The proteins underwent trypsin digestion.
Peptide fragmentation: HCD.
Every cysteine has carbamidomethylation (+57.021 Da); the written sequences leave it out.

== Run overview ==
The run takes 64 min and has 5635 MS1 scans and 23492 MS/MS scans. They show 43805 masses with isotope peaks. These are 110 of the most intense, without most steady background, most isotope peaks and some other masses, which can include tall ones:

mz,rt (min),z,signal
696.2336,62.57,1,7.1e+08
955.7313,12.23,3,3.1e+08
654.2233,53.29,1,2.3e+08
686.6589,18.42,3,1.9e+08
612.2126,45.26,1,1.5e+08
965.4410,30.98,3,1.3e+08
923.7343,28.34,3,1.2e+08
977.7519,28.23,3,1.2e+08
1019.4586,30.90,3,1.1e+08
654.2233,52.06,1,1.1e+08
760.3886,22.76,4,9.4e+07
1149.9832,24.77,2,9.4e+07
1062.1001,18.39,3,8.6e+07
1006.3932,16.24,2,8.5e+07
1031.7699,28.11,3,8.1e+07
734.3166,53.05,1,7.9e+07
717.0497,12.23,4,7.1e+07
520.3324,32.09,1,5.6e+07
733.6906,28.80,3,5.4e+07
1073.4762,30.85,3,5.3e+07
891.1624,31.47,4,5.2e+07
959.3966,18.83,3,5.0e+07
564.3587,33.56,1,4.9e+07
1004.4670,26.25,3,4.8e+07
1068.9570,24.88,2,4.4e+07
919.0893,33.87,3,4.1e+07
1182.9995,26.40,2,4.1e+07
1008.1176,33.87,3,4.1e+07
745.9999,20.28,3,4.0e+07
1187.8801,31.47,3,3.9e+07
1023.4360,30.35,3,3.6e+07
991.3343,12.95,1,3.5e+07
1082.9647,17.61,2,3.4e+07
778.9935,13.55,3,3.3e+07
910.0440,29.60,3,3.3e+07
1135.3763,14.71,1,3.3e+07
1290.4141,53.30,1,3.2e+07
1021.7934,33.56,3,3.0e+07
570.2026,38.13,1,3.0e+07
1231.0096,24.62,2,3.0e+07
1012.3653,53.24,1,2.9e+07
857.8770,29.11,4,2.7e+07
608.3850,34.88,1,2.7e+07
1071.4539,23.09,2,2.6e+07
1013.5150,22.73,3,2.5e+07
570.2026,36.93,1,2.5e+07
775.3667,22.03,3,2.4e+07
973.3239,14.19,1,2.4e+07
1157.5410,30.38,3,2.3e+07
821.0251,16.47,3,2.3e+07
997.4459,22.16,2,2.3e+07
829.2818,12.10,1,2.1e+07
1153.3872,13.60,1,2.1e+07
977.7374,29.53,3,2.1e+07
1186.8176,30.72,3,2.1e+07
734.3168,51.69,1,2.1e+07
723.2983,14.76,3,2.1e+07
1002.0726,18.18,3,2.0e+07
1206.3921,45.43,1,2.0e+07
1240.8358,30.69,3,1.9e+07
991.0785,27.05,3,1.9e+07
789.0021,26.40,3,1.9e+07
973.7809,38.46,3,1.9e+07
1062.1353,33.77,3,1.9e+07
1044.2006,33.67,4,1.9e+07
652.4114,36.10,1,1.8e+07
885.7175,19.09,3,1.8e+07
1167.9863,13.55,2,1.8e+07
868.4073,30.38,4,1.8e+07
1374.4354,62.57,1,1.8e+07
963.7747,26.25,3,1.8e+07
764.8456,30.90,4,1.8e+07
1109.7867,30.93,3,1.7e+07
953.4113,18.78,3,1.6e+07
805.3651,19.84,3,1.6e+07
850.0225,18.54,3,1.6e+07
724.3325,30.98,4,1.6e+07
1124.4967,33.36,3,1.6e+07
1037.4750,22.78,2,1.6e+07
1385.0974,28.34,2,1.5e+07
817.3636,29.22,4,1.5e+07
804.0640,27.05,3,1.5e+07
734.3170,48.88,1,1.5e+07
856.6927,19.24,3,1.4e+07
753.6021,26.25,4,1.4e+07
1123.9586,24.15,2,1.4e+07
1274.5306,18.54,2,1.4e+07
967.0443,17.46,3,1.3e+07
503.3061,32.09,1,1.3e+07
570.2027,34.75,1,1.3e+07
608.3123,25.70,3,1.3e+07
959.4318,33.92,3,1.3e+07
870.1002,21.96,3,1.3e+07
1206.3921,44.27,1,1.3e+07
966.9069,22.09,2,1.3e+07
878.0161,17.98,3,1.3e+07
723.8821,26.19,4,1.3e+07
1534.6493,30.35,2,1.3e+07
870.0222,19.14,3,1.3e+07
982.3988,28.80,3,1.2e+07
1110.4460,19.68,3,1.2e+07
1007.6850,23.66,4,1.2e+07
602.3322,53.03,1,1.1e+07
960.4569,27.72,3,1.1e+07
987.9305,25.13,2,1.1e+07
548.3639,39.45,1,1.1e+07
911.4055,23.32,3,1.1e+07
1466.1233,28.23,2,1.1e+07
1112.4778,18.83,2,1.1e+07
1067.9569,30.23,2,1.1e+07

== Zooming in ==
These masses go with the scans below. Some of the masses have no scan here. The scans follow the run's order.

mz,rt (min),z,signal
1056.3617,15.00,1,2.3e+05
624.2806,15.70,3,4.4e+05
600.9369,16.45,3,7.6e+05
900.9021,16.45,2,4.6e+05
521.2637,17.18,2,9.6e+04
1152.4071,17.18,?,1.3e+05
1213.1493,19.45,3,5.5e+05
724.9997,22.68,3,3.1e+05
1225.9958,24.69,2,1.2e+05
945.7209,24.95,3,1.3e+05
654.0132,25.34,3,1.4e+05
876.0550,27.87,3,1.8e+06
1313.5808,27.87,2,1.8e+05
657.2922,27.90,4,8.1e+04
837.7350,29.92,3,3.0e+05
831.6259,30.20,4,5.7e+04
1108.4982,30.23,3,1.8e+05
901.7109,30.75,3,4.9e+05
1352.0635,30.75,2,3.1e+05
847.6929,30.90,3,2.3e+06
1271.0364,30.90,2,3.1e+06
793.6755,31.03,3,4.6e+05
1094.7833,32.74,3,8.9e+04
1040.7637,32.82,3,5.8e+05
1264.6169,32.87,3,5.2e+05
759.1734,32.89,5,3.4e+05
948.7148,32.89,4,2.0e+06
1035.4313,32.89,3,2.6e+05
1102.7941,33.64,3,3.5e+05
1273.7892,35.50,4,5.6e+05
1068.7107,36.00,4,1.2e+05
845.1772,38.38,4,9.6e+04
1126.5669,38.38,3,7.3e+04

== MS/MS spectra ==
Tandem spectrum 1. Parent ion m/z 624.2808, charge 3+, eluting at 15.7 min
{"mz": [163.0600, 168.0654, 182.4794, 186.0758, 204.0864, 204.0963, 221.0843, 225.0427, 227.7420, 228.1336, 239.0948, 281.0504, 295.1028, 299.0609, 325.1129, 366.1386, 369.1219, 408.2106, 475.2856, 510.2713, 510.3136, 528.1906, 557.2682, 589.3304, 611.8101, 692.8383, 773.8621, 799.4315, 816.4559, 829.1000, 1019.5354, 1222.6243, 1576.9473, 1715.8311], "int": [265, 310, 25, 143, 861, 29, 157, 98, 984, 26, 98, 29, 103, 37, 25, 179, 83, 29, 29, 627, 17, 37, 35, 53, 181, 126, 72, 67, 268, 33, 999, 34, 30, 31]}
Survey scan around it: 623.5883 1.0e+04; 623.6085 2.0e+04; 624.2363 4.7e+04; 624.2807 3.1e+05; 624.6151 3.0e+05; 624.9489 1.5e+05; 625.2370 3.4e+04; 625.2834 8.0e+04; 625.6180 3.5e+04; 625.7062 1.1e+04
Proposed sequence: LN(HexNAc2Hex4)NSQIK (probable)
Marked peaks: HexNAc-2H2O at 168.0654, HexNAc-H2O at 186.0758, HexNAc at 204.0864, b2 at 228.1336, HexHexNAc at 366.1386, Y2^3 at 408.2106, y4 at 475.2856, Y1^2 at 510.2713, Hex2HexNAc at 528.1906, b5 at 557.2682, y5 at 589.3304, Y2^2 at 611.8101, Y3^2 at 692.8383, Y4^2 at 773.8621, Y0 at 816.4559, Y1 at 1019.5354, Y2 at 1222.6243

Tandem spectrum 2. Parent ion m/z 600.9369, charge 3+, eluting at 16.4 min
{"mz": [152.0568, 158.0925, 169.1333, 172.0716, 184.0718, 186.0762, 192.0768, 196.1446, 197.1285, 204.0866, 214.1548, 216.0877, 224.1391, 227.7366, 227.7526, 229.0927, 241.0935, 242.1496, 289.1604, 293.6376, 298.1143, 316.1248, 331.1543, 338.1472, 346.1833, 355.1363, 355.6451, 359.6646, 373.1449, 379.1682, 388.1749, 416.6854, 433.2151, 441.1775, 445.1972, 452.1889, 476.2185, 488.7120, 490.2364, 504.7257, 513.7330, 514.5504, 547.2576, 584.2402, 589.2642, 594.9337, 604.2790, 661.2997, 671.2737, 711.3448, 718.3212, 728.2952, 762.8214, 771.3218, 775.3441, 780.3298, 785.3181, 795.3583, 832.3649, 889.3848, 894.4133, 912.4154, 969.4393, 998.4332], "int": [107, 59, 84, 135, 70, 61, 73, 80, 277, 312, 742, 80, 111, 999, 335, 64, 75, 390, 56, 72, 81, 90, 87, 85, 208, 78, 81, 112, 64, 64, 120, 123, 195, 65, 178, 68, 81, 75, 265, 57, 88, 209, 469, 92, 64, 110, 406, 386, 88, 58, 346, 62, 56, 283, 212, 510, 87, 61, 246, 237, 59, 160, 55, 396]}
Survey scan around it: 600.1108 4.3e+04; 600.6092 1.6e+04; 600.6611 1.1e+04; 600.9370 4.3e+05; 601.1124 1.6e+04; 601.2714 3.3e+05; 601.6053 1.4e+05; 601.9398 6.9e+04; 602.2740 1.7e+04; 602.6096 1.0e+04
Proposed sequence: QIPGGGSGGGGSGGGGGGGGSGGGR (secure)
Marked peaks: y1-NH3 at 158.0925, internal GGG at 172.0716, a2 at 214.1548, b2-H2O at 224.1391, internal GGGG at 229.0927, b2 at 242.1496, y3 at 289.1604, y8-H2O^2 at 293.6376, y9^2 at 331.1543, y4 at 346.1833, y10^2 at 359.6646, y11-H2O^2 at 379.1682, y11^2 at 388.1749, y12^2 at 416.6854, y5 at 433.2151, y13^2 at 445.1972, y14^2 at 488.7120, y6 at 490.2364, y7 at 547.2576, parent-H2O^3 at 594.9337, y8 at 604.2790, y9 at 661.2997, b9 at 711.3448, y10 at 718.3212, y23-H2O^2 at 771.3218, y11 at 775.3441, y23^2 at 780.3298, y12 at 832.3649, y13 at 889.3848, b12-H2O at 894.4133, b12 at 912.4154, b13 at 969.4393

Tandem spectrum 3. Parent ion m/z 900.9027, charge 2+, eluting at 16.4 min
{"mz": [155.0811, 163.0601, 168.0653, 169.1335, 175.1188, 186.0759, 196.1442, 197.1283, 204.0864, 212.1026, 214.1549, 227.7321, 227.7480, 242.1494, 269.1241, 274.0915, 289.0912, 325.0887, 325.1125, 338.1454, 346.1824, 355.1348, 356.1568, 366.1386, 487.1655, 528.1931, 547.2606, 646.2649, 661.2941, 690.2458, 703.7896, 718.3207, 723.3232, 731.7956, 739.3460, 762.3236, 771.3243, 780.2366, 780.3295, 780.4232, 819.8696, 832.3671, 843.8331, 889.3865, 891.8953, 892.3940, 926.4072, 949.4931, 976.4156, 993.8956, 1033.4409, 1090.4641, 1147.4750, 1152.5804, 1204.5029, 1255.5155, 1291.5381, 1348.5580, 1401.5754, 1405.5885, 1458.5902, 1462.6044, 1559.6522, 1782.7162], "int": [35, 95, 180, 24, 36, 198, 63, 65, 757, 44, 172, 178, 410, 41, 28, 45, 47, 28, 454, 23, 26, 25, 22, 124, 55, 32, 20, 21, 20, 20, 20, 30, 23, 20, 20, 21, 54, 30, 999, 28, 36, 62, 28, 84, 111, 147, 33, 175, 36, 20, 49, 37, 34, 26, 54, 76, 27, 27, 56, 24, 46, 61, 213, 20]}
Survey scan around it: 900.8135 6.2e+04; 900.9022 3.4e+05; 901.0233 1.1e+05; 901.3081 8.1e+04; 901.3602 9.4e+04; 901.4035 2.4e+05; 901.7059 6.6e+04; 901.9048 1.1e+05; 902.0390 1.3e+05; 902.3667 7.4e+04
Same neutral mass as scan 2, at another charge and at about the same time. The peaks in common include scan 2's b2, y4, y7, y9, y10, y12, y13 and y23^2.
Proposed sequence: QIPGGGSGGGGSGGGGGGGGSGGGR (secure)
Marked peaks: y1 at 175.1188, internal PGG at 212.1026, a2 at 214.1549, b2 at 242.1494, internal PGGG at 269.1241, y4 at 346.1824, internal PGGGS at 356.1568, y7 at 547.2606, y19^2 at 646.2649, y9 at 661.2941, y10 at 718.3207, y22^2 at 731.7956, y23-H2O^2 at 771.3243, y23^2 at 780.3295, y12 at 832.3671, y13 at 889.3865, parent-H2O^2 at 891.8953, parent-NH3^2 at 892.3940, y14 at 976.4156, y15 at 1033.4409, y16 at 1090.4641, y17 at 1147.4750, y18 at 1204.5029, y19 at 1291.5381, y20 at 1348.5580, y21 at 1405.5885, y22 at 1462.6044, y23 at 1559.6522

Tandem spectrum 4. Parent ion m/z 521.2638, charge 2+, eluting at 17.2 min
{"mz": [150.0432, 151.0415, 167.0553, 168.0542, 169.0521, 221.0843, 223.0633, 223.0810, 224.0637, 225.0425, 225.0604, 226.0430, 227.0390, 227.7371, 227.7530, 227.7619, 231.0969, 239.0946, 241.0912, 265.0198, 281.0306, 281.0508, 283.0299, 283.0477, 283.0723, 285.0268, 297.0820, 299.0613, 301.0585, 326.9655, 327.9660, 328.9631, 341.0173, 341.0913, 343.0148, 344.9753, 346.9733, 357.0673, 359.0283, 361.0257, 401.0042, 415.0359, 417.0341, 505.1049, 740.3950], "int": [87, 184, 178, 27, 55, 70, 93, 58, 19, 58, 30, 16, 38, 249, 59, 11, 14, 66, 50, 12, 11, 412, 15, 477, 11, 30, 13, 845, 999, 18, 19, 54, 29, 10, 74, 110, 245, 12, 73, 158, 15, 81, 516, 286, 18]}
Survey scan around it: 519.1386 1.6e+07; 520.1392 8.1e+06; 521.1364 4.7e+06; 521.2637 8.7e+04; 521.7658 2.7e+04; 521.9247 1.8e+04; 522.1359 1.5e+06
Proposed sequence: TEAPAAGPEAK (uncertain)
Marked peaks: b2 at 231.0969, y8 at 740.3950

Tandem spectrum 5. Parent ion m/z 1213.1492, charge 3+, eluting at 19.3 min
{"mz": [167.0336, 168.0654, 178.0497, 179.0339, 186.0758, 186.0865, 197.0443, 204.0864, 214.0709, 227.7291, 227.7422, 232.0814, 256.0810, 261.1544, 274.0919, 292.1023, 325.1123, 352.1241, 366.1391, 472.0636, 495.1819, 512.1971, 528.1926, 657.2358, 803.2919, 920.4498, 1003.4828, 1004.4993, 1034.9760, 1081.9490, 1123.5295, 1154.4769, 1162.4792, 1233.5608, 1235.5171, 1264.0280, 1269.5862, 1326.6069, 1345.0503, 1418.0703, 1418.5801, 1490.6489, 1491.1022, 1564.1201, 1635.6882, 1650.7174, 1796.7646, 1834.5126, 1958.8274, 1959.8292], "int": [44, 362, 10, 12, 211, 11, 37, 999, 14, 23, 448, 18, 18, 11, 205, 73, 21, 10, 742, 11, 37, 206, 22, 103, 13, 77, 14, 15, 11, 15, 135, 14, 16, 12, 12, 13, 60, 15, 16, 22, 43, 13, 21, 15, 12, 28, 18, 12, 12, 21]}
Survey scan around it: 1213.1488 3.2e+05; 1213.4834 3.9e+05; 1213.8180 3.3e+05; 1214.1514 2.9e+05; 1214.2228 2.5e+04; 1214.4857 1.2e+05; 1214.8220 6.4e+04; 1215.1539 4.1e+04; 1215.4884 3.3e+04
Proposed sequence: unassigned

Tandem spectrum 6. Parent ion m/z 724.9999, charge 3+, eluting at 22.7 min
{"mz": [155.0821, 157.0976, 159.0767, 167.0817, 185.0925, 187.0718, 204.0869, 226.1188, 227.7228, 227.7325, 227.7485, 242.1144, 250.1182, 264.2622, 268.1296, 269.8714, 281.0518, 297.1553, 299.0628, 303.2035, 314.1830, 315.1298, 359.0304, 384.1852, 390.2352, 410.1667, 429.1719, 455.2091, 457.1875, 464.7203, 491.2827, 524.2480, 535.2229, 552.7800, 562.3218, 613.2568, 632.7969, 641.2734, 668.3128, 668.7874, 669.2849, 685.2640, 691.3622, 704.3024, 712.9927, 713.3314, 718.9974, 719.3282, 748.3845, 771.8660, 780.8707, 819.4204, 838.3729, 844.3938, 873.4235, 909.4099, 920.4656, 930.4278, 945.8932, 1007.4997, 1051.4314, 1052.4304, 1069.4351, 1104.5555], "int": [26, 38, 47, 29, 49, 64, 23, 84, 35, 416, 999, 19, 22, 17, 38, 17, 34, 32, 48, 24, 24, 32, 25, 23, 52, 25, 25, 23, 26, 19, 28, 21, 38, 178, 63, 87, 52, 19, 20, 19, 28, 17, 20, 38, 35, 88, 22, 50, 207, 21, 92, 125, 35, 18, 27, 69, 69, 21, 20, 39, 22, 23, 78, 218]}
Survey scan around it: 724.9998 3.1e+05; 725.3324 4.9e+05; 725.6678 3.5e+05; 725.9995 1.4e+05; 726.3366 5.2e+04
Proposed sequence: GEQGGPSPQACPSTAGEATSGVK (secure)
Marked peaks: internal GP at 155.0821, internal GV at 157.0976, a2 at 159.0767, internal PS-H2O at 167.0817, internal PS at 185.0925, b2 at 187.0718, internal PQ at 226.1188, internal GPS at 242.1144, internal PQA at 297.1553, y3 at 303.2035, b3 at 315.1298, internal SPQA at 384.1852, y4 at 390.2352, b5 at 429.1719, internal PQAC at 457.1875, y5 at 491.2827, y12^2 at 552.7800, y6 at 562.3218, b7 at 613.2568, y13^2 at 632.7969, internal PSPQAC at 641.2734, y14^2 at 668.3128, y7 at 691.3622, parent-H2O^3 at 718.9974, parent-NH3^3 at 719.3282, y8 at 748.3845, y16-H2O^2 at 771.8660, y16^2 at 780.8707, y9 at 819.4204, b9 at 838.3729, b10 at 909.4099, y10 at 920.4656, y11 at 1007.4997, b11-H2O at 1051.4314, b11-H2O iso1 at 1052.4304, b11 at 1069.4351, y12 at 1104.5555

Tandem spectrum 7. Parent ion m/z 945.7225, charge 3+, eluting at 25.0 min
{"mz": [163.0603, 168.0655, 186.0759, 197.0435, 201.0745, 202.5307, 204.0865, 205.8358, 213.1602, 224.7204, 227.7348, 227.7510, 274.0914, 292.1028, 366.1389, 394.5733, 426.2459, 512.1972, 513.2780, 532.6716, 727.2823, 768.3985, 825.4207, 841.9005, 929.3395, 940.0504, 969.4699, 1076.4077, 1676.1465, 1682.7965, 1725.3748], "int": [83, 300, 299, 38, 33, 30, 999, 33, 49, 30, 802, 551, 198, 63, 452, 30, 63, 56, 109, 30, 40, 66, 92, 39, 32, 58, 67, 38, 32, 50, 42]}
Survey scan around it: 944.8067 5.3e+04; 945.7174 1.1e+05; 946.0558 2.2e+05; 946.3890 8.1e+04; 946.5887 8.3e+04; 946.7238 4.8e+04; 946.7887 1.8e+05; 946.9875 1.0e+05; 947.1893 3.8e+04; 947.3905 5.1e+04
Proposed sequence: HCDSINSDFGSESGGGGDSGSGPSASPGPR (probable)
Marked peaks: y4 at 426.2459, y5 at 513.2780, b6 at 727.2823, y8 at 768.3985, y9 at 825.4207, b8 at 929.3395, parent-NH3^3 at 940.0504, y11 at 969.4699, b9 at 1076.4077

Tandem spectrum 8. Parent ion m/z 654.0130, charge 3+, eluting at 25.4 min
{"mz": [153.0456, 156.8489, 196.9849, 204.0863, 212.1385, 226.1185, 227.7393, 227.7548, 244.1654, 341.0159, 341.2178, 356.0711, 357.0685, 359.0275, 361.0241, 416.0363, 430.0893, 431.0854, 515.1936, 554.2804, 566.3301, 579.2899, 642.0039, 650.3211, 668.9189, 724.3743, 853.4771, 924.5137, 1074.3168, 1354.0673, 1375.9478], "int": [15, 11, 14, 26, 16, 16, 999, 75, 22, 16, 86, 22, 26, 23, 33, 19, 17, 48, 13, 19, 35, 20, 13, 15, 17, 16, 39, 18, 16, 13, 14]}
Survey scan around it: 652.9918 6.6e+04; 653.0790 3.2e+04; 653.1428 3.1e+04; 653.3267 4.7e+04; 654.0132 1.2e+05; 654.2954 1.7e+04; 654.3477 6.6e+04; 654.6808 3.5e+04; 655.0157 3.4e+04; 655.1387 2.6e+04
Proposed sequence: QAGPPQATRQ(deam)ASISGPAPPK (favoured); QAGPPQ(deam)ATRQASISGPAPPK (outside chance); Q(deam)AGPPQATRQASISGPAPPK (outside chance)
Marked peaks under the best match: y2 at 244.1654, y3 at 341.2178, b11^2 at 554.2804, y6 at 566.3301, b6 at 579.2899, b7 at 650.3211, y9 at 853.4771, y10 at 924.5137

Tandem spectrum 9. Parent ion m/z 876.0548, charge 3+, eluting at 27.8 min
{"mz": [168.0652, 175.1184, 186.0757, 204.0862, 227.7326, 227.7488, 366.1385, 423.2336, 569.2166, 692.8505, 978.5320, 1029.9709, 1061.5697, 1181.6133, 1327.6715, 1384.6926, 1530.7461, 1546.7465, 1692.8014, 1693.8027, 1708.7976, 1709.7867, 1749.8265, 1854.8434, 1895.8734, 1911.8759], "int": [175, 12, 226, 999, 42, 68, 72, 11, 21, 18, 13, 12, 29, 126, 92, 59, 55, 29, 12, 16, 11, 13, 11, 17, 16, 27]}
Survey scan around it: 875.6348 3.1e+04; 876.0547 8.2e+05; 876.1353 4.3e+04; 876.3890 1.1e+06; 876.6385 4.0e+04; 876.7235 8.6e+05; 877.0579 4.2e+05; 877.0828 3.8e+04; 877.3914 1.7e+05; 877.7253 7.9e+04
Proposed sequence: NN(HexNAc5Hex3Fuc1)ITIFTR (probable)
Marked peaks: HexNAc-2H2O at 168.0652, y1 at 175.1184, HexNAc-H2O at 186.0757, HexNAc at 204.0862, HexHexNAc at 366.1385, y3 at 423.2336, Y2^2 at 692.8505, Y0 at 978.5320, Y1 at 1181.6133, Y1+Fuc at 1327.6715, Y2 at 1384.6926, Y2+Fuc at 1530.7461, Y3 at 1546.7465, Y4 at 1708.7976, Y4 iso1 at 1709.7867

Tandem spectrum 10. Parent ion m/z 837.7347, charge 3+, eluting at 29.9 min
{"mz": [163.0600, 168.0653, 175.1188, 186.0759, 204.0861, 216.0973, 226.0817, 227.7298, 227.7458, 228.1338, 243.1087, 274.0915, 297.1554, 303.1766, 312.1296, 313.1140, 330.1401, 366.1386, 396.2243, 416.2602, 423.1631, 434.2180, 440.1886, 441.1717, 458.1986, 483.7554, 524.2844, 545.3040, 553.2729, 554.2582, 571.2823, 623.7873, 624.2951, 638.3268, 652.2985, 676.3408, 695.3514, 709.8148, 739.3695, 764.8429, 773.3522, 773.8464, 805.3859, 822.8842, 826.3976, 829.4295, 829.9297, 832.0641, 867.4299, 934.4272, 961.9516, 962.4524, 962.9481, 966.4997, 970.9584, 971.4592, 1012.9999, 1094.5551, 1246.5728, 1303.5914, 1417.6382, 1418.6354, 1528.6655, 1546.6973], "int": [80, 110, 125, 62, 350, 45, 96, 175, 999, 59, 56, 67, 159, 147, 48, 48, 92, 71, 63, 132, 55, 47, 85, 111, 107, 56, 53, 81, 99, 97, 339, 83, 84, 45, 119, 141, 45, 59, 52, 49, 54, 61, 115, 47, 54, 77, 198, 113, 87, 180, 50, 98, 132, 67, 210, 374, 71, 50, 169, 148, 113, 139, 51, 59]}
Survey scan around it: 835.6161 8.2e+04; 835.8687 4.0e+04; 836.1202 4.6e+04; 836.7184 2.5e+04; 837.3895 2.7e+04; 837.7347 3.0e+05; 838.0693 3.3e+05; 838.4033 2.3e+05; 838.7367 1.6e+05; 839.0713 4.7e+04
Proposed sequence: QNSQLPAQVQNGPSQEEMEIQR (secure)
Marked peaks: y1 at 175.1188, internal SQ at 216.0973, b2-NH3 at 226.0817, internal QV at 228.1338, b2 at 243.1087, internal PAQ at 297.1554, y2 at 303.1766, b3-H2O at 312.1296, b3-NH3 at 313.1140, b3 at 330.1401, internal PAQV at 396.2243, y3 at 416.2602, b4-H2O at 440.1886, b4-NH3 at 441.1717, b4 at 458.1986, internal PAQVQ at 524.2844, y4 at 545.3040, b5-H2O at 553.2729, b5-NH3 at 554.2582, b5 at 571.2823, y10^2 at 623.7873, internal PAQVQN at 638.3268, y11^2 at 652.2985, y5 at 676.3408, b7 at 739.3695, y13-NH3^2 at 764.8429, y13^2 at 773.3522, y6 at 805.3859, y14^2 at 822.8842, parent-NH3^3 at 832.0641, b8 at 867.4299, y7 at 934.4272, y17-H2O^2 at 961.9516, y17-NH3^2 at 962.4524, y17-NH3^2 iso1 at 962.9481, b9 at 966.4997, y17^2 at 970.9584, y17^2 iso1 at 971.4592, b10 at 1094.5551, y10 at 1246.5728, y11 at 1303.5914, y12 at 1417.6382, y12 iso1 at 1418.6354, y13-NH3 at 1528.6655

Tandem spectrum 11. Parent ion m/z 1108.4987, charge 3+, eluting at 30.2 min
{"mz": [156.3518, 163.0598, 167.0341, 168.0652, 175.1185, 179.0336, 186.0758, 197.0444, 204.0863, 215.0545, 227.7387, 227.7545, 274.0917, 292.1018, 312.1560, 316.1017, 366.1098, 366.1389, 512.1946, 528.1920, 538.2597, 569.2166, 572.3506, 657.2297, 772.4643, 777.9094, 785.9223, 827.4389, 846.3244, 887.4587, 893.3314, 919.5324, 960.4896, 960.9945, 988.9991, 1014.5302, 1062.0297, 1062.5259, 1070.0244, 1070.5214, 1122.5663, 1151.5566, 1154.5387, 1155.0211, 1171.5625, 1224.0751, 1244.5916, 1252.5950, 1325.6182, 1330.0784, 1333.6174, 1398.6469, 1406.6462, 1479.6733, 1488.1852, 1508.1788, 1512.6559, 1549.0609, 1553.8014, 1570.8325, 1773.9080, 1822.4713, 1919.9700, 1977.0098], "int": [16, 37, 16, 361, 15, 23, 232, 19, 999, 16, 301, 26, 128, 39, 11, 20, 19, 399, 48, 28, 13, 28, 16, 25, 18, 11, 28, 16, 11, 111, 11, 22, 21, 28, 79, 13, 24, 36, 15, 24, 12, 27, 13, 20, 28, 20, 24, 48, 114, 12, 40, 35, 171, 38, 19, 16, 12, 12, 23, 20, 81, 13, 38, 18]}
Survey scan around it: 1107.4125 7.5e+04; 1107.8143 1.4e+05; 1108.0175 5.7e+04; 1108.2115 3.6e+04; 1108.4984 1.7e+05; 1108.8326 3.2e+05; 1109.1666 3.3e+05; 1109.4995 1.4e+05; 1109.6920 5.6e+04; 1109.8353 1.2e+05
Proposed sequence: VETAHNFTVLGNLR, glycosylated (about 1753 Da of glycan, composition uncertain) (probable)
Marked peaks: HexNAc-2H2O at 168.0652, y1 at 175.1185, HexNAc-H2O at 186.0758, HexNAc at 204.0863, b3-H2O at 312.1560, HexHexNAc at 366.1389, HexHexNAcFuc at 512.1946, Hex2HexNAc at 528.1920, b5 at 538.2597, y5 at 572.3506, y7 at 772.4643, Y0^2 at 785.9223, Y1^2 at 887.4587, y8 at 919.5324, Y1+Fuc^2 at 960.4896, Y1+Fuc^2 iso1 at 960.9945, Y2^2 at 988.9991, Y2+Fuc^2 at 1062.0297, Y2+Fuc^2 iso1 at 1062.5259, Y3^2 at 1070.0244, Y3^2 iso1 at 1070.5214, Y0 at 1570.8325, Y1 at 1773.9080, Y1+Fuc at 1919.9700

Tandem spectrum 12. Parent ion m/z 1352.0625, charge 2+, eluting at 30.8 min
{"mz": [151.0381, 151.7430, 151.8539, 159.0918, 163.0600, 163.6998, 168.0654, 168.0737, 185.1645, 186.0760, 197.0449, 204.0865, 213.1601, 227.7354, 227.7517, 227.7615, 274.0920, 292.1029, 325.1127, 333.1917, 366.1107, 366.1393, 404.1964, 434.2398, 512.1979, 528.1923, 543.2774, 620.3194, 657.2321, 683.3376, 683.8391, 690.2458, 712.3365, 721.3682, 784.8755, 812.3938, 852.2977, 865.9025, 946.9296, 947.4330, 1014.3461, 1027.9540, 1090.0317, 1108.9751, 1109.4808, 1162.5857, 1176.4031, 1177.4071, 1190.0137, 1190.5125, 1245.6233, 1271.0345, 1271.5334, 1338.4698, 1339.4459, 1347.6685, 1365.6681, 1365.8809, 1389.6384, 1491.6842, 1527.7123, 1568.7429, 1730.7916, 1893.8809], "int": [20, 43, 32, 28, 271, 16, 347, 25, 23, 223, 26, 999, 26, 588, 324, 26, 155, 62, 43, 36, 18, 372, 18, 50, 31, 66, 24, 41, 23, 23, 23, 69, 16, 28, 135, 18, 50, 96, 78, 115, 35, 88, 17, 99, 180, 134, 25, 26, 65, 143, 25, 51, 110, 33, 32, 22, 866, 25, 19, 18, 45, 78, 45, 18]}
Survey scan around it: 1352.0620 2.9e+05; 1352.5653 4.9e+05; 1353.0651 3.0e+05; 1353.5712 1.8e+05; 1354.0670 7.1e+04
Proposed sequence: VINDTWTWK carrying about 1541 Da of N-glycan of unsettled composition (probable)
Marked peaks: imm(W) at 159.0918, HexNAc-2H2O at 168.0654, a2 at 185.1645, HexNAc-H2O at 186.0760, HexNAc at 204.0865, b2 at 213.1601, y2 at 333.1917, HexHexNAc at 366.1393, y3 at 434.2398, Hex2HexNAc at 528.1923, b5 at 543.2774, y4 at 620.3194, Y1^2 at 683.3376, Y1^2 iso1 at 683.8391, b6-NH3 at 712.3365, y5 at 721.3682, Y2^2 at 784.8755, b7-H2O at 812.3938, Y3^2 at 865.9025, Y4^2 at 946.9296, Y4^2 iso1 at 947.4330, Y5^2 at 1027.9540, Y0 at 1162.5857, Y1 at 1365.6681, Y2 at 1568.7429, Y3 at 1730.7916

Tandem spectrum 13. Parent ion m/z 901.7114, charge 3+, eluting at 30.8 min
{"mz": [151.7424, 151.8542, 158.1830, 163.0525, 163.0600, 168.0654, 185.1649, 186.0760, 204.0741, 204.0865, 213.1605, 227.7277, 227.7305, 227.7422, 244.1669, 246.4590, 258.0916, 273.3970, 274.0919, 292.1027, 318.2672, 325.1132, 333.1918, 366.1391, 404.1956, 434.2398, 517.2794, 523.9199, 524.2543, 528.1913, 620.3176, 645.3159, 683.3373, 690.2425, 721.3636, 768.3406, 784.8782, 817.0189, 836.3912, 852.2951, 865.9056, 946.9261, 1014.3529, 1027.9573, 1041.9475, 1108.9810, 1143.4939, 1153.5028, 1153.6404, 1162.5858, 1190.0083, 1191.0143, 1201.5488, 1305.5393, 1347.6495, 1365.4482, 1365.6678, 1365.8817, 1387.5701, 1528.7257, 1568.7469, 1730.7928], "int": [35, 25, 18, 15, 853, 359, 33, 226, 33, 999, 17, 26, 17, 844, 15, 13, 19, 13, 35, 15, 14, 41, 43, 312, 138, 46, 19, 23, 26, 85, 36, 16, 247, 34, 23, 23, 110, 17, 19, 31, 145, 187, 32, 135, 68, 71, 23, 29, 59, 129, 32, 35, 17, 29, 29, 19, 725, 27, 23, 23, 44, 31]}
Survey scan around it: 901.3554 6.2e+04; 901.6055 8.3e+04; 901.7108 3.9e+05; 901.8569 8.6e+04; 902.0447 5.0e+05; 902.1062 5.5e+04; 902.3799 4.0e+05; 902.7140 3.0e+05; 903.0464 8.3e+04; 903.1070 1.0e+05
Proposed sequence: VINDTWTWK carrying about 1541 Da of N-glycan of unsettled composition (probable)
Marked peaks: HexNAc-2H2O at 168.0654, a2 at 185.1649, HexNAc-H2O at 186.0760, HexNAc at 204.0865, b2 at 213.1605, y2 at 333.1918, HexHexNAc at 366.1391, y3 at 434.2398, Hex2HexNAc at 528.1913, y4 at 620.3176, Y1^2 at 683.3373, y5 at 721.3636, Y2^2 at 784.8782, y6 at 836.3912, Y3^2 at 865.9056, Y4^2 at 946.9261, Y5^2 at 1027.9573, Y0 at 1162.5858, Y1 at 1365.6678, Y2 at 1568.7469, Y3 at 1730.7928

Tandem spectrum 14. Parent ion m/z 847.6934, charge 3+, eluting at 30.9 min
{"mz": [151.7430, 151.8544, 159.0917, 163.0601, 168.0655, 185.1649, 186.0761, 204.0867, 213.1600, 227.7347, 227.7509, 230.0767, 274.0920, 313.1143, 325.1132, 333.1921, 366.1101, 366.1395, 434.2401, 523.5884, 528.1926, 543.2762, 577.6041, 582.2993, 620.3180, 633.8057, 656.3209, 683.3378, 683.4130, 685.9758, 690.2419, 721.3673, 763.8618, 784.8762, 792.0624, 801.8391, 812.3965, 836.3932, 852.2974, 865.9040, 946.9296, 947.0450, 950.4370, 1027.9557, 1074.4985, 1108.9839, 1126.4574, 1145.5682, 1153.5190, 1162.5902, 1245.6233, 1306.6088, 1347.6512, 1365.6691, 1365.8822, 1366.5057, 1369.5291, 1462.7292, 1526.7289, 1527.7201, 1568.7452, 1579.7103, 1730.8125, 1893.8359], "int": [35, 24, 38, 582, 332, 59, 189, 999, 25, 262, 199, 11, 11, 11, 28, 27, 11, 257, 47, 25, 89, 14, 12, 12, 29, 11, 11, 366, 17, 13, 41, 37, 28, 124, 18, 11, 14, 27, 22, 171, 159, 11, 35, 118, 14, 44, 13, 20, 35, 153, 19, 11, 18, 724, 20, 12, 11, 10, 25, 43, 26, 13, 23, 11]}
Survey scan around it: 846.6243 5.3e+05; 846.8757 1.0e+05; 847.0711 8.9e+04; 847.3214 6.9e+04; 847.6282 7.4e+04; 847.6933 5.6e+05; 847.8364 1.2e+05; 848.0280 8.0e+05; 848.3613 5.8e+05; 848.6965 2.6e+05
Proposed sequence: VIN(HexNAc2Hex6)DTWTWK (probable)
Marked peaks: imm(W) at 159.0917, HexNAc-2H2O at 168.0655, a2 at 185.1649, HexNAc-H2O at 186.0761, HexNAc at 204.0867, b2 at 213.1600, internal ND at 230.0767, y2 at 333.1921, HexHexNAc at 366.1395, y3 at 434.2401, Y2^3 at 523.5884, Hex2HexNAc at 528.1926, b5 at 543.2762, Y3^3 at 577.6041, y4 at 620.3180, Y1^2 at 683.3378, y5 at 721.3673, Y2^2 at 784.8762, b7-H2O at 812.3965, y6 at 836.3932, Y3^2 at 865.9040, Y4^2 at 946.9296, y7 at 950.4370, Y5^2 at 1027.9557, Y0 at 1162.5902, Y1 at 1365.6691, Y2 at 1568.7452, Y3 at 1730.8125

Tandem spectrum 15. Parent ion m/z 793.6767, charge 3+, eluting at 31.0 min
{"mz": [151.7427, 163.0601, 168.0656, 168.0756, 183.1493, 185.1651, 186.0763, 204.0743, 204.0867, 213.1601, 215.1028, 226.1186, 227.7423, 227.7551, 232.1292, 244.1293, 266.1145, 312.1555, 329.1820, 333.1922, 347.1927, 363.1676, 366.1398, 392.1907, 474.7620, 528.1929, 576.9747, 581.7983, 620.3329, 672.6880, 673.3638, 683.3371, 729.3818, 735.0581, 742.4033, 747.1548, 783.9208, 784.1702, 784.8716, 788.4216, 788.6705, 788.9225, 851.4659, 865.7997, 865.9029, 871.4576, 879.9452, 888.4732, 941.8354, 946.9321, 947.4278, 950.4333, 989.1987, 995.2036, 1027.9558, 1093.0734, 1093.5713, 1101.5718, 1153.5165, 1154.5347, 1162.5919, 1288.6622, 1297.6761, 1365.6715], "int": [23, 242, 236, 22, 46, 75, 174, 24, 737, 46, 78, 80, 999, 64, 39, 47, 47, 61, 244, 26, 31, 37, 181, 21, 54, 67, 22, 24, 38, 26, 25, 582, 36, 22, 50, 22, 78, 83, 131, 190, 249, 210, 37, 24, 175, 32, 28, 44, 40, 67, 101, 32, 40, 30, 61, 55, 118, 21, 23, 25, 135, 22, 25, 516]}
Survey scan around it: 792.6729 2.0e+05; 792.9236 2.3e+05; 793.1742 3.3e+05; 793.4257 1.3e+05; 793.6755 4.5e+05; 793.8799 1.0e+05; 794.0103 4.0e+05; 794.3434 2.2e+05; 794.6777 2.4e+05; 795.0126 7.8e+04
Proposed sequence: VIN(HexNAc2Hex5)DTWTWK (probable)
Marked peaks: HexNAc-2H2O at 168.0656, a2 at 185.1651, HexNAc-H2O at 186.0763, HexNAc at 204.0867, b2 at 213.1601, y2 at 333.1922, HexHexNAc at 366.1398, Hex2HexNAc at 528.1929, Y0^2 at 581.7983, Y1^2 at 683.3371, Y2^2 at 784.8716, Y3^2 at 865.9029, Y4^2 at 946.9321, Y4^2 iso1 at 947.4278, y7 at 950.4333, Y5^2 at 1027.9558, Y0 at 1162.5919, Y1 at 1365.6715

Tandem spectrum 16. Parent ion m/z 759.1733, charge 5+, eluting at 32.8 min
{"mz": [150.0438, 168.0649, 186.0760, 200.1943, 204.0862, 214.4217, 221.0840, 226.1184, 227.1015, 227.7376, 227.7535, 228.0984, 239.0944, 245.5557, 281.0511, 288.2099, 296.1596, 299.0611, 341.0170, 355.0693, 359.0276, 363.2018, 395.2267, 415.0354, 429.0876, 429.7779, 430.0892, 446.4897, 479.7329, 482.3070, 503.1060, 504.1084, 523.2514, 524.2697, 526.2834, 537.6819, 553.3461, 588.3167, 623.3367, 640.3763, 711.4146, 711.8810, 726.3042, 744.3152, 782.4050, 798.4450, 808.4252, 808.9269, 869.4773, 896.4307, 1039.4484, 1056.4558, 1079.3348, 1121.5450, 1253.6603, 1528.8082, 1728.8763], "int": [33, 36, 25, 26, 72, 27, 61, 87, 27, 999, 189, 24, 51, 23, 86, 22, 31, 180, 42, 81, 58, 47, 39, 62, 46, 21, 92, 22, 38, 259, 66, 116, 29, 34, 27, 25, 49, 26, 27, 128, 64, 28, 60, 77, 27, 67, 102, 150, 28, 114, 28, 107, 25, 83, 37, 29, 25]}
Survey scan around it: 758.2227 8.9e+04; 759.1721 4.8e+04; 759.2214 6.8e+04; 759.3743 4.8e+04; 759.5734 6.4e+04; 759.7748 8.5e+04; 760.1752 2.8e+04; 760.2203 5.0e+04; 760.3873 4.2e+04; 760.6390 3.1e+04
Proposed sequence: AETGAGEGAPSQPPTVEVASDPQPPPAPEASASASAPPLR (probable)
Marked peaks: internal GAP at 226.1184, internal PPT at 296.1596, internal PPPA at 363.2018, internal PPTV at 395.2267, y4 at 482.3070, internal PPTVE at 524.2697, internal PTVEV at 526.2834, y5 at 553.3461, internal PQPPPA at 588.3167, internal PPTVEV at 623.3367, y6 at 640.3763, y7 at 711.4146, b9-H2O at 726.3042, b9 at 744.3152, y8 at 798.4450, y17^2 at 808.4252, y17^2 iso1 at 808.9269, y9 at 869.4773, b12 at 1056.4558

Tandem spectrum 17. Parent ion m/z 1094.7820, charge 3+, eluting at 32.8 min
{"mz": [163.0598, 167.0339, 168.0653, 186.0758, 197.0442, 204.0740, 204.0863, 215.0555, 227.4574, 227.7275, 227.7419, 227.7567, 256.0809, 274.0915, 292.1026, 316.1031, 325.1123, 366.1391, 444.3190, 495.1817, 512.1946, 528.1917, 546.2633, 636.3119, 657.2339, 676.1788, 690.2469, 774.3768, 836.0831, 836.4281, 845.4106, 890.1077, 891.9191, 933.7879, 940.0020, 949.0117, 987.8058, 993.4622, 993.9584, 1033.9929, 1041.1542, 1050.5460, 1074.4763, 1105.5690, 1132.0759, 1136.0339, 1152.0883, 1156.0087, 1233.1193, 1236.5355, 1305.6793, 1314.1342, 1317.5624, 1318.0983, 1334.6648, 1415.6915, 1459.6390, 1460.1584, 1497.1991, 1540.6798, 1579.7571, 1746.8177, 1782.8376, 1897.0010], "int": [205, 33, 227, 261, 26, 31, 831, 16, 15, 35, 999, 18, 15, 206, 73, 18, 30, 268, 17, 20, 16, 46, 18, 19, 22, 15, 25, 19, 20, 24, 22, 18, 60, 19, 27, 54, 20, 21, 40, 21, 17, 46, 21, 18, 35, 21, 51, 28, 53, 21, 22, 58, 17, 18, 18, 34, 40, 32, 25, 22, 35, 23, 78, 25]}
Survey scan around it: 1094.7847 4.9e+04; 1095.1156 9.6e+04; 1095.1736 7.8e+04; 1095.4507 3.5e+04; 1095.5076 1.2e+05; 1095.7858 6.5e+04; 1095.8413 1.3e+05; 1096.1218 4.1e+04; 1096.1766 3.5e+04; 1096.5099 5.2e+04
Proposed sequence: NCSIFLADINQER with an N-glycan of about 1703 Da, composition not settled (probable)
Marked peaks: HexNAc-2H2O at 168.0653, HexNAc-H2O at 186.0758, HexNAc at 204.0863, HexHexNAc at 366.1391, Hex2HexNAc at 528.1917, y4 at 546.2633, y6 at 774.3768, y7 at 845.4106, Y1^2 at 891.9191, Y2^2 at 993.4622, Y2^2 iso1 at 993.9584, y9 at 1105.5690, Y5^2 at 1236.5355, y11 at 1305.6793, Y0 at 1579.7571, Y1 at 1782.8376

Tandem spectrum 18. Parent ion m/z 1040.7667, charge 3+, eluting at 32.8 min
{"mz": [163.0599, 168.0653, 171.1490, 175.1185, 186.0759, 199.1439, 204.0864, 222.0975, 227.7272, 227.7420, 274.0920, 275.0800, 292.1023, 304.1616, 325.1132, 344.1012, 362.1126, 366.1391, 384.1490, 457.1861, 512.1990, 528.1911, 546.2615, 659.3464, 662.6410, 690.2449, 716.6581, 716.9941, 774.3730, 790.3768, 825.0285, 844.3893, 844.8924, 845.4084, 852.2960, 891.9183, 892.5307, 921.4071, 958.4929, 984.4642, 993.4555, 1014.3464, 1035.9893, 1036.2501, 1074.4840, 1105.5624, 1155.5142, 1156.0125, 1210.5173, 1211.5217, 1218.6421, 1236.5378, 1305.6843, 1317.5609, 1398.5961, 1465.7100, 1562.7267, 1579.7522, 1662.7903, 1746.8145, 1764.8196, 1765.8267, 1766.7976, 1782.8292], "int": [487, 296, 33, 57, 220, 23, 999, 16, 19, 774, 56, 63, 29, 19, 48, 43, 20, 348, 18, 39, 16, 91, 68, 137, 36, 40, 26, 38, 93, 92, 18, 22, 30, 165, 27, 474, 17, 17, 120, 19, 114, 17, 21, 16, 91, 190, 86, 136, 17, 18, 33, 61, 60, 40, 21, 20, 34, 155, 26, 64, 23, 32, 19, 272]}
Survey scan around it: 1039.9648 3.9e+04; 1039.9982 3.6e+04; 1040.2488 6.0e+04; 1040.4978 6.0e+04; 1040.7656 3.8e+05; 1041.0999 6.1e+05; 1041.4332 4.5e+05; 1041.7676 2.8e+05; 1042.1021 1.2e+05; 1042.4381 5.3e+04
Proposed sequence: NCSIFLADINQER plus an N-glycan near 1541 Da; its composition is open (probable)
Marked peaks: HexNAc-2H2O at 168.0653, y1 at 175.1185, HexNAc-H2O at 186.0759, HexNAc at 204.0864, b2 at 275.0800, y2 at 304.1616, b3-H2O at 344.1012, b3 at 362.1126, HexHexNAc at 366.1391, b4-H2O at 457.1861, Hex2HexNAc at 528.1911, y4 at 546.2615, y5 at 659.3464, Y2^3 at 662.6410, Y3^3 at 716.6581, Y3^3 iso1 at 716.9941, y6 at 774.3730, Y0^2 at 790.3768, y7 at 845.4084, Y1^2 at 891.9183, b8 at 921.4071, y8 at 958.4929, Y2^2 at 993.4555, Y3^2 at 1074.4840, y9 at 1105.5624, Y4^2 at 1155.5142, Y4^2 iso1 at 1156.0125, y10 at 1218.6421, Y5^2 at 1236.5378, y11 at 1305.6843, y12 at 1465.7100, Y0 at 1579.7522, Y1 at 1782.8292

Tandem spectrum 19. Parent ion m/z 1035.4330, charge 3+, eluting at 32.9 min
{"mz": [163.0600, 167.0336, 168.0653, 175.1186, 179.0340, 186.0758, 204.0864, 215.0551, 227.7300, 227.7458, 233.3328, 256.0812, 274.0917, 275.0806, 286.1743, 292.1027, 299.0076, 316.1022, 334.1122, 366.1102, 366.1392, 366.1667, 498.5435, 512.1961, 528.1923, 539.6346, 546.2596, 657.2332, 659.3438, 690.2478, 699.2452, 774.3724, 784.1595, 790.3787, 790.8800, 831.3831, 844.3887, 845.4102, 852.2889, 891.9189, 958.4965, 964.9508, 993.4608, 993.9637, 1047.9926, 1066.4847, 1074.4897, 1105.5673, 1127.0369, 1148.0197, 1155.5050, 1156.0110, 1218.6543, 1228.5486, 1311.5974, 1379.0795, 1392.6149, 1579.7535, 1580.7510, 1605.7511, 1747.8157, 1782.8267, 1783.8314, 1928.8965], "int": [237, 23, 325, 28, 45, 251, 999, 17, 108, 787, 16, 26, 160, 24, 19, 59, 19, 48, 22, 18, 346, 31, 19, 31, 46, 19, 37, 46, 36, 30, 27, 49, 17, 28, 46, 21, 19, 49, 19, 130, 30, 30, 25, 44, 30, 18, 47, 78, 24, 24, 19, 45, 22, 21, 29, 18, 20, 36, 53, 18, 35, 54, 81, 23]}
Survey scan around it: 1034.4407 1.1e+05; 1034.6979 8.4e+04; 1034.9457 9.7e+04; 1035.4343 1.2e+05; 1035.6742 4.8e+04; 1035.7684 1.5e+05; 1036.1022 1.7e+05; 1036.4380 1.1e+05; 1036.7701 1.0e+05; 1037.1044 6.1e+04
Proposed sequence: NCSIFLADINQER, glycosylated (about 1525 Da of glycan, composition uncertain) (probable)
Marked peaks: HexNAc-2H2O at 168.0653, y1 at 175.1186, HexNAc-H2O at 186.0758, HexNAc at 204.0864, b2 at 275.0806, a3 at 334.1122, HexHexNAc at 366.1392, HexHexNAcFuc at 512.1961, Hex2HexNAc at 528.1923, y4 at 546.2596, y5 at 659.3438, y6 at 774.3724, Y0^2 at 790.3787, Y0^2 iso1 at 790.8800, y7 at 845.4102, Y1^2 at 891.9189, y8 at 958.4965, Y1+Fuc^2 at 964.9508, Y2^2 at 993.4608, Y2^2 iso1 at 993.9637, Y2+Fuc^2 at 1066.4847, Y3^2 at 1074.4897, y9 at 1105.5673, Y4^2 at 1155.5050, Y4^2 iso1 at 1156.0110, y10 at 1218.6543, Y0 at 1579.7535, Y0 iso1 at 1580.7510, Y1 at 1782.8267, Y1 iso1 at 1783.8314, Y1+Fuc at 1928.8965

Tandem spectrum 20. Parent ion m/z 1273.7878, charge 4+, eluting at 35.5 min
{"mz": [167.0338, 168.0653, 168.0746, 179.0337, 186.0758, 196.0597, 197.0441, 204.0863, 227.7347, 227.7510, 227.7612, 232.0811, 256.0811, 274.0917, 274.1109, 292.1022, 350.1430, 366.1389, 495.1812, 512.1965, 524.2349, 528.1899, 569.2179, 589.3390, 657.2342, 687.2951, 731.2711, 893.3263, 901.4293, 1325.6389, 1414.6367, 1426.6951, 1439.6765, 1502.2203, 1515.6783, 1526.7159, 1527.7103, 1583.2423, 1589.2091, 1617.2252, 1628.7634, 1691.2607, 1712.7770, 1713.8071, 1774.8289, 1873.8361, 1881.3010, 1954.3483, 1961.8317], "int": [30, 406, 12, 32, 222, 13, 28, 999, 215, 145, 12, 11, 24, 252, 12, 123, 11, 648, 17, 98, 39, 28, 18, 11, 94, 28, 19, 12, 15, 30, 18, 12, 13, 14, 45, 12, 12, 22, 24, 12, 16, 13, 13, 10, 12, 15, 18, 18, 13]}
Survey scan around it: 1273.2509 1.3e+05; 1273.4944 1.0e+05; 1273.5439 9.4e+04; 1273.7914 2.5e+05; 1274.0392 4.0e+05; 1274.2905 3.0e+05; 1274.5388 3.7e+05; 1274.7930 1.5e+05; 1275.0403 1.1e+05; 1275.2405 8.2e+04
Proposed sequence: VDQNDN(HexNAc5Hex5Fuc1NeuAc1)TSLQWSNPAQQTLYFDDK via the M+2 peak (probable)
Marked peaks: HexNAc-2H2O at 168.0653, HexNAc-H2O at 186.0758, HexNAc at 204.0863, NeuAc-H2O at 274.0917, NeuAc at 292.1022, HexHexNAc at 366.1389, HexHexNAcFuc at 512.1965, y4 at 524.2349, Hex2HexNAc at 528.1899, HexHexNAcNeuAc at 657.2342, y5 at 687.2951, y7 at 901.4293, y11 at 1325.6389, y12 at 1439.6765, Y1^2 at 1515.6783, y13 at 1526.7159, y13 iso1 at 1527.7103, Y2^2 at 1617.2252, y14 at 1712.7770

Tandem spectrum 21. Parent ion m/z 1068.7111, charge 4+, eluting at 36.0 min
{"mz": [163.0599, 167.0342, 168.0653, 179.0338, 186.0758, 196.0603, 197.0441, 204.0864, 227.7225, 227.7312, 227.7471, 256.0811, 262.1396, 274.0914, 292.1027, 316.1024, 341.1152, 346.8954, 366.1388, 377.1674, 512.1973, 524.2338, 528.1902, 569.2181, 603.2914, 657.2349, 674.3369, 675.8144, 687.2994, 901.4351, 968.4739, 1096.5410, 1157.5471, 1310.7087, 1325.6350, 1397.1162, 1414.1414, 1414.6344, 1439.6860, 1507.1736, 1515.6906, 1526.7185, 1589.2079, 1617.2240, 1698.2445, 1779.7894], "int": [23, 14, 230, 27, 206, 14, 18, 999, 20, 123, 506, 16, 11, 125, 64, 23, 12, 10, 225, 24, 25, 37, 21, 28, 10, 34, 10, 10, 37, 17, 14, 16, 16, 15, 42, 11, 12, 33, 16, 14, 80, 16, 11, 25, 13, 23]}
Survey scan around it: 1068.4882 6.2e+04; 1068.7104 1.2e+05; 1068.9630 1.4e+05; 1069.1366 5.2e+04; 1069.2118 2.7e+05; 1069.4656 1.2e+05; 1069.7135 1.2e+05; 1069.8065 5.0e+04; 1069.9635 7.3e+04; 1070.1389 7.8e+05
Proposed sequence: VDQNDNTSLQWSNPAQQTLYFDDK carrying about 1445 Da of N-glycan of unsettled composition (probable)
Marked peaks: HexNAc-2H2O at 168.0653, HexNAc-H2O at 186.0758, HexNAc at 204.0864, y2 at 262.1396, HexHexNAc at 366.1388, y3 at 377.1674, HexHexNAcFuc at 512.1973, y4 at 524.2338, Hex2HexNAc at 528.1902, y5 at 687.2994, y7 at 901.4351, y16-H2O^2 at 968.4739, y9 at 1157.5471, y11 at 1325.6350, Y0^2 at 1414.1414, Y0^2 iso1 at 1414.6344, y12 at 1439.6860, Y1^2 at 1515.6906, y13 at 1526.7185, Y2^2 at 1617.2240, Y3^2 at 1698.2445

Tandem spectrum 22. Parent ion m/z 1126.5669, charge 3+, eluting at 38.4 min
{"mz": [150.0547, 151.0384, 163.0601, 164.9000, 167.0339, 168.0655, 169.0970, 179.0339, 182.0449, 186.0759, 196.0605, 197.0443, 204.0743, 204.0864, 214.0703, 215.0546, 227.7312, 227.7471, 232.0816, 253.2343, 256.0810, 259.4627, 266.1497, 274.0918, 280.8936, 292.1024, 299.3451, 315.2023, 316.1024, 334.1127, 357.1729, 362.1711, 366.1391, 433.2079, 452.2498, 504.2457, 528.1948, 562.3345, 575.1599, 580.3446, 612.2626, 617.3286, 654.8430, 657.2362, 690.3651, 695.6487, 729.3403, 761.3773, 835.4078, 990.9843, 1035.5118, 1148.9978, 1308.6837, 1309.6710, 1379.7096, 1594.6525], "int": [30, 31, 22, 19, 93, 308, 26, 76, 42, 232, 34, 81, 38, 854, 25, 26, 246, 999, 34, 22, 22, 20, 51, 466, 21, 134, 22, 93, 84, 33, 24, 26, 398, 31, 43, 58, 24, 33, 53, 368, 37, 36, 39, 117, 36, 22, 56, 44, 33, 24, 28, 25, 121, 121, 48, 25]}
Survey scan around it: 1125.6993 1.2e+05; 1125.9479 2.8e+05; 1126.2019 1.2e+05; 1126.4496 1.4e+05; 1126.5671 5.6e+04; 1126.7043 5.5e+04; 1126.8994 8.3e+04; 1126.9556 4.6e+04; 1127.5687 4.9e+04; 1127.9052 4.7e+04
Proposed sequence: DVFAALGSPAPATGASGQASELAPSTADSAVPPAPAK (probable)
Marked peaks: y3 at 315.2023, b3 at 362.1711, b4 at 433.2079, b5 at 504.2457, y6 at 580.3446, b6 at 617.3286, y14^2 at 654.8430, y15^2 at 690.3651, b8 at 761.3773, y14 at 1308.6837, y15 at 1379.7096

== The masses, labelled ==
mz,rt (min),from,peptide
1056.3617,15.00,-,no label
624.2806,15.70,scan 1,LN(HexNAc2Hex4)NSQIK
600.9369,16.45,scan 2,QIPGGGSGGGGSGGGGGGGGSGGGR
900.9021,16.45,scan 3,QIPGGGSGGGGSGGGGGGGGSGGGR
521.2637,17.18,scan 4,TEAPAAGPEAK (uncertain)
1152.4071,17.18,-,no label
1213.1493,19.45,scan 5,no label
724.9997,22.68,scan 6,GEQGGPSPQACPSTAGEATSGVK
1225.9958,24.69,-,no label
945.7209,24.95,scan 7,HCDSINSDFGSESGGGGDSGSGPSASPGPR
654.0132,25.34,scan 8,QAGPPQATRQ(deam)ASISGPAPPK (uncertain)
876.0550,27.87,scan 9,NN(HexNAc5Hex3Fuc1)ITIFTR
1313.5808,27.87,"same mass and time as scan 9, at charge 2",NN(HexNAc5Hex3Fuc1)ITIFTR
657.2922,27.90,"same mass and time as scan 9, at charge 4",NN(HexNAc5Hex3Fuc1)ITIFTR
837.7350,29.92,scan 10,QNSQLPAQVQNGPSQEEMEIQR
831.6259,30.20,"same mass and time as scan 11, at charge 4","VETAHNFTVLGNLR, glycosylated (about 1753 Da of glycan, composition uncertain)"
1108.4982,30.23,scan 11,"VETAHNFTVLGNLR, glycosylated (about 1753 Da of glycan, composition uncertain)"
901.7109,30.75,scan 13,"VINDTWTWK, glycosylated (about 1541 Da of glycan, composition uncertain)"
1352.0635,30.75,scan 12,VINDTWTWK carrying about 1541 Da of N-glycan of unsettled composition
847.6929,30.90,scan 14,VIN(HexNAc2Hex6)DTWTWK
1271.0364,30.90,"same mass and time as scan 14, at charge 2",VIN(HexNAc2Hex6)DTWTWK
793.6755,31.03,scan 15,VIN(HexNAc2Hex5)DTWTWK
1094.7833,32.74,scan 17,NCSIFLADINQER carrying about 1703 Da of N-glycan of unsettled composition
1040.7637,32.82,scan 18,"NCSIFLADINQER, glycosylated (about 1541 Da of glycan, composition uncertain)"
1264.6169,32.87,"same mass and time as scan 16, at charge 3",AETGAGEGAPSQPPTVEVASDPQPPPAPEASASASAPPLR
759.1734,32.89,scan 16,AETGAGEGAPSQPPTVEVASDPQPPPAPEASASASAPPLR
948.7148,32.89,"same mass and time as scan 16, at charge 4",AETGAGEGAPSQPPTVEVASDPQPPPAPEASASASAPPLR
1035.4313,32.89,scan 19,NCSIFLADINQER plus an N-glycan near 1525 Da; its composition is open
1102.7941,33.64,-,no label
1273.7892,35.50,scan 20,VDQNDN(HexNAc5Hex5Fuc1NeuAc1)TSLQWSNPAQQTLYFDDK via the M+2 peak
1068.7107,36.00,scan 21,"VDQNDNTSLQWSNPAQQTLYFDDK, glycosylated (about 1445 Da of glycan, composition uncertain)"
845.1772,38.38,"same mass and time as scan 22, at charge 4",DVFAALGSPAPATGASGQASELAPSTADSAVPPAPAK
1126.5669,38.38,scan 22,DVFAALGSPAPATGASGQASELAPSTADSAVPPAPAK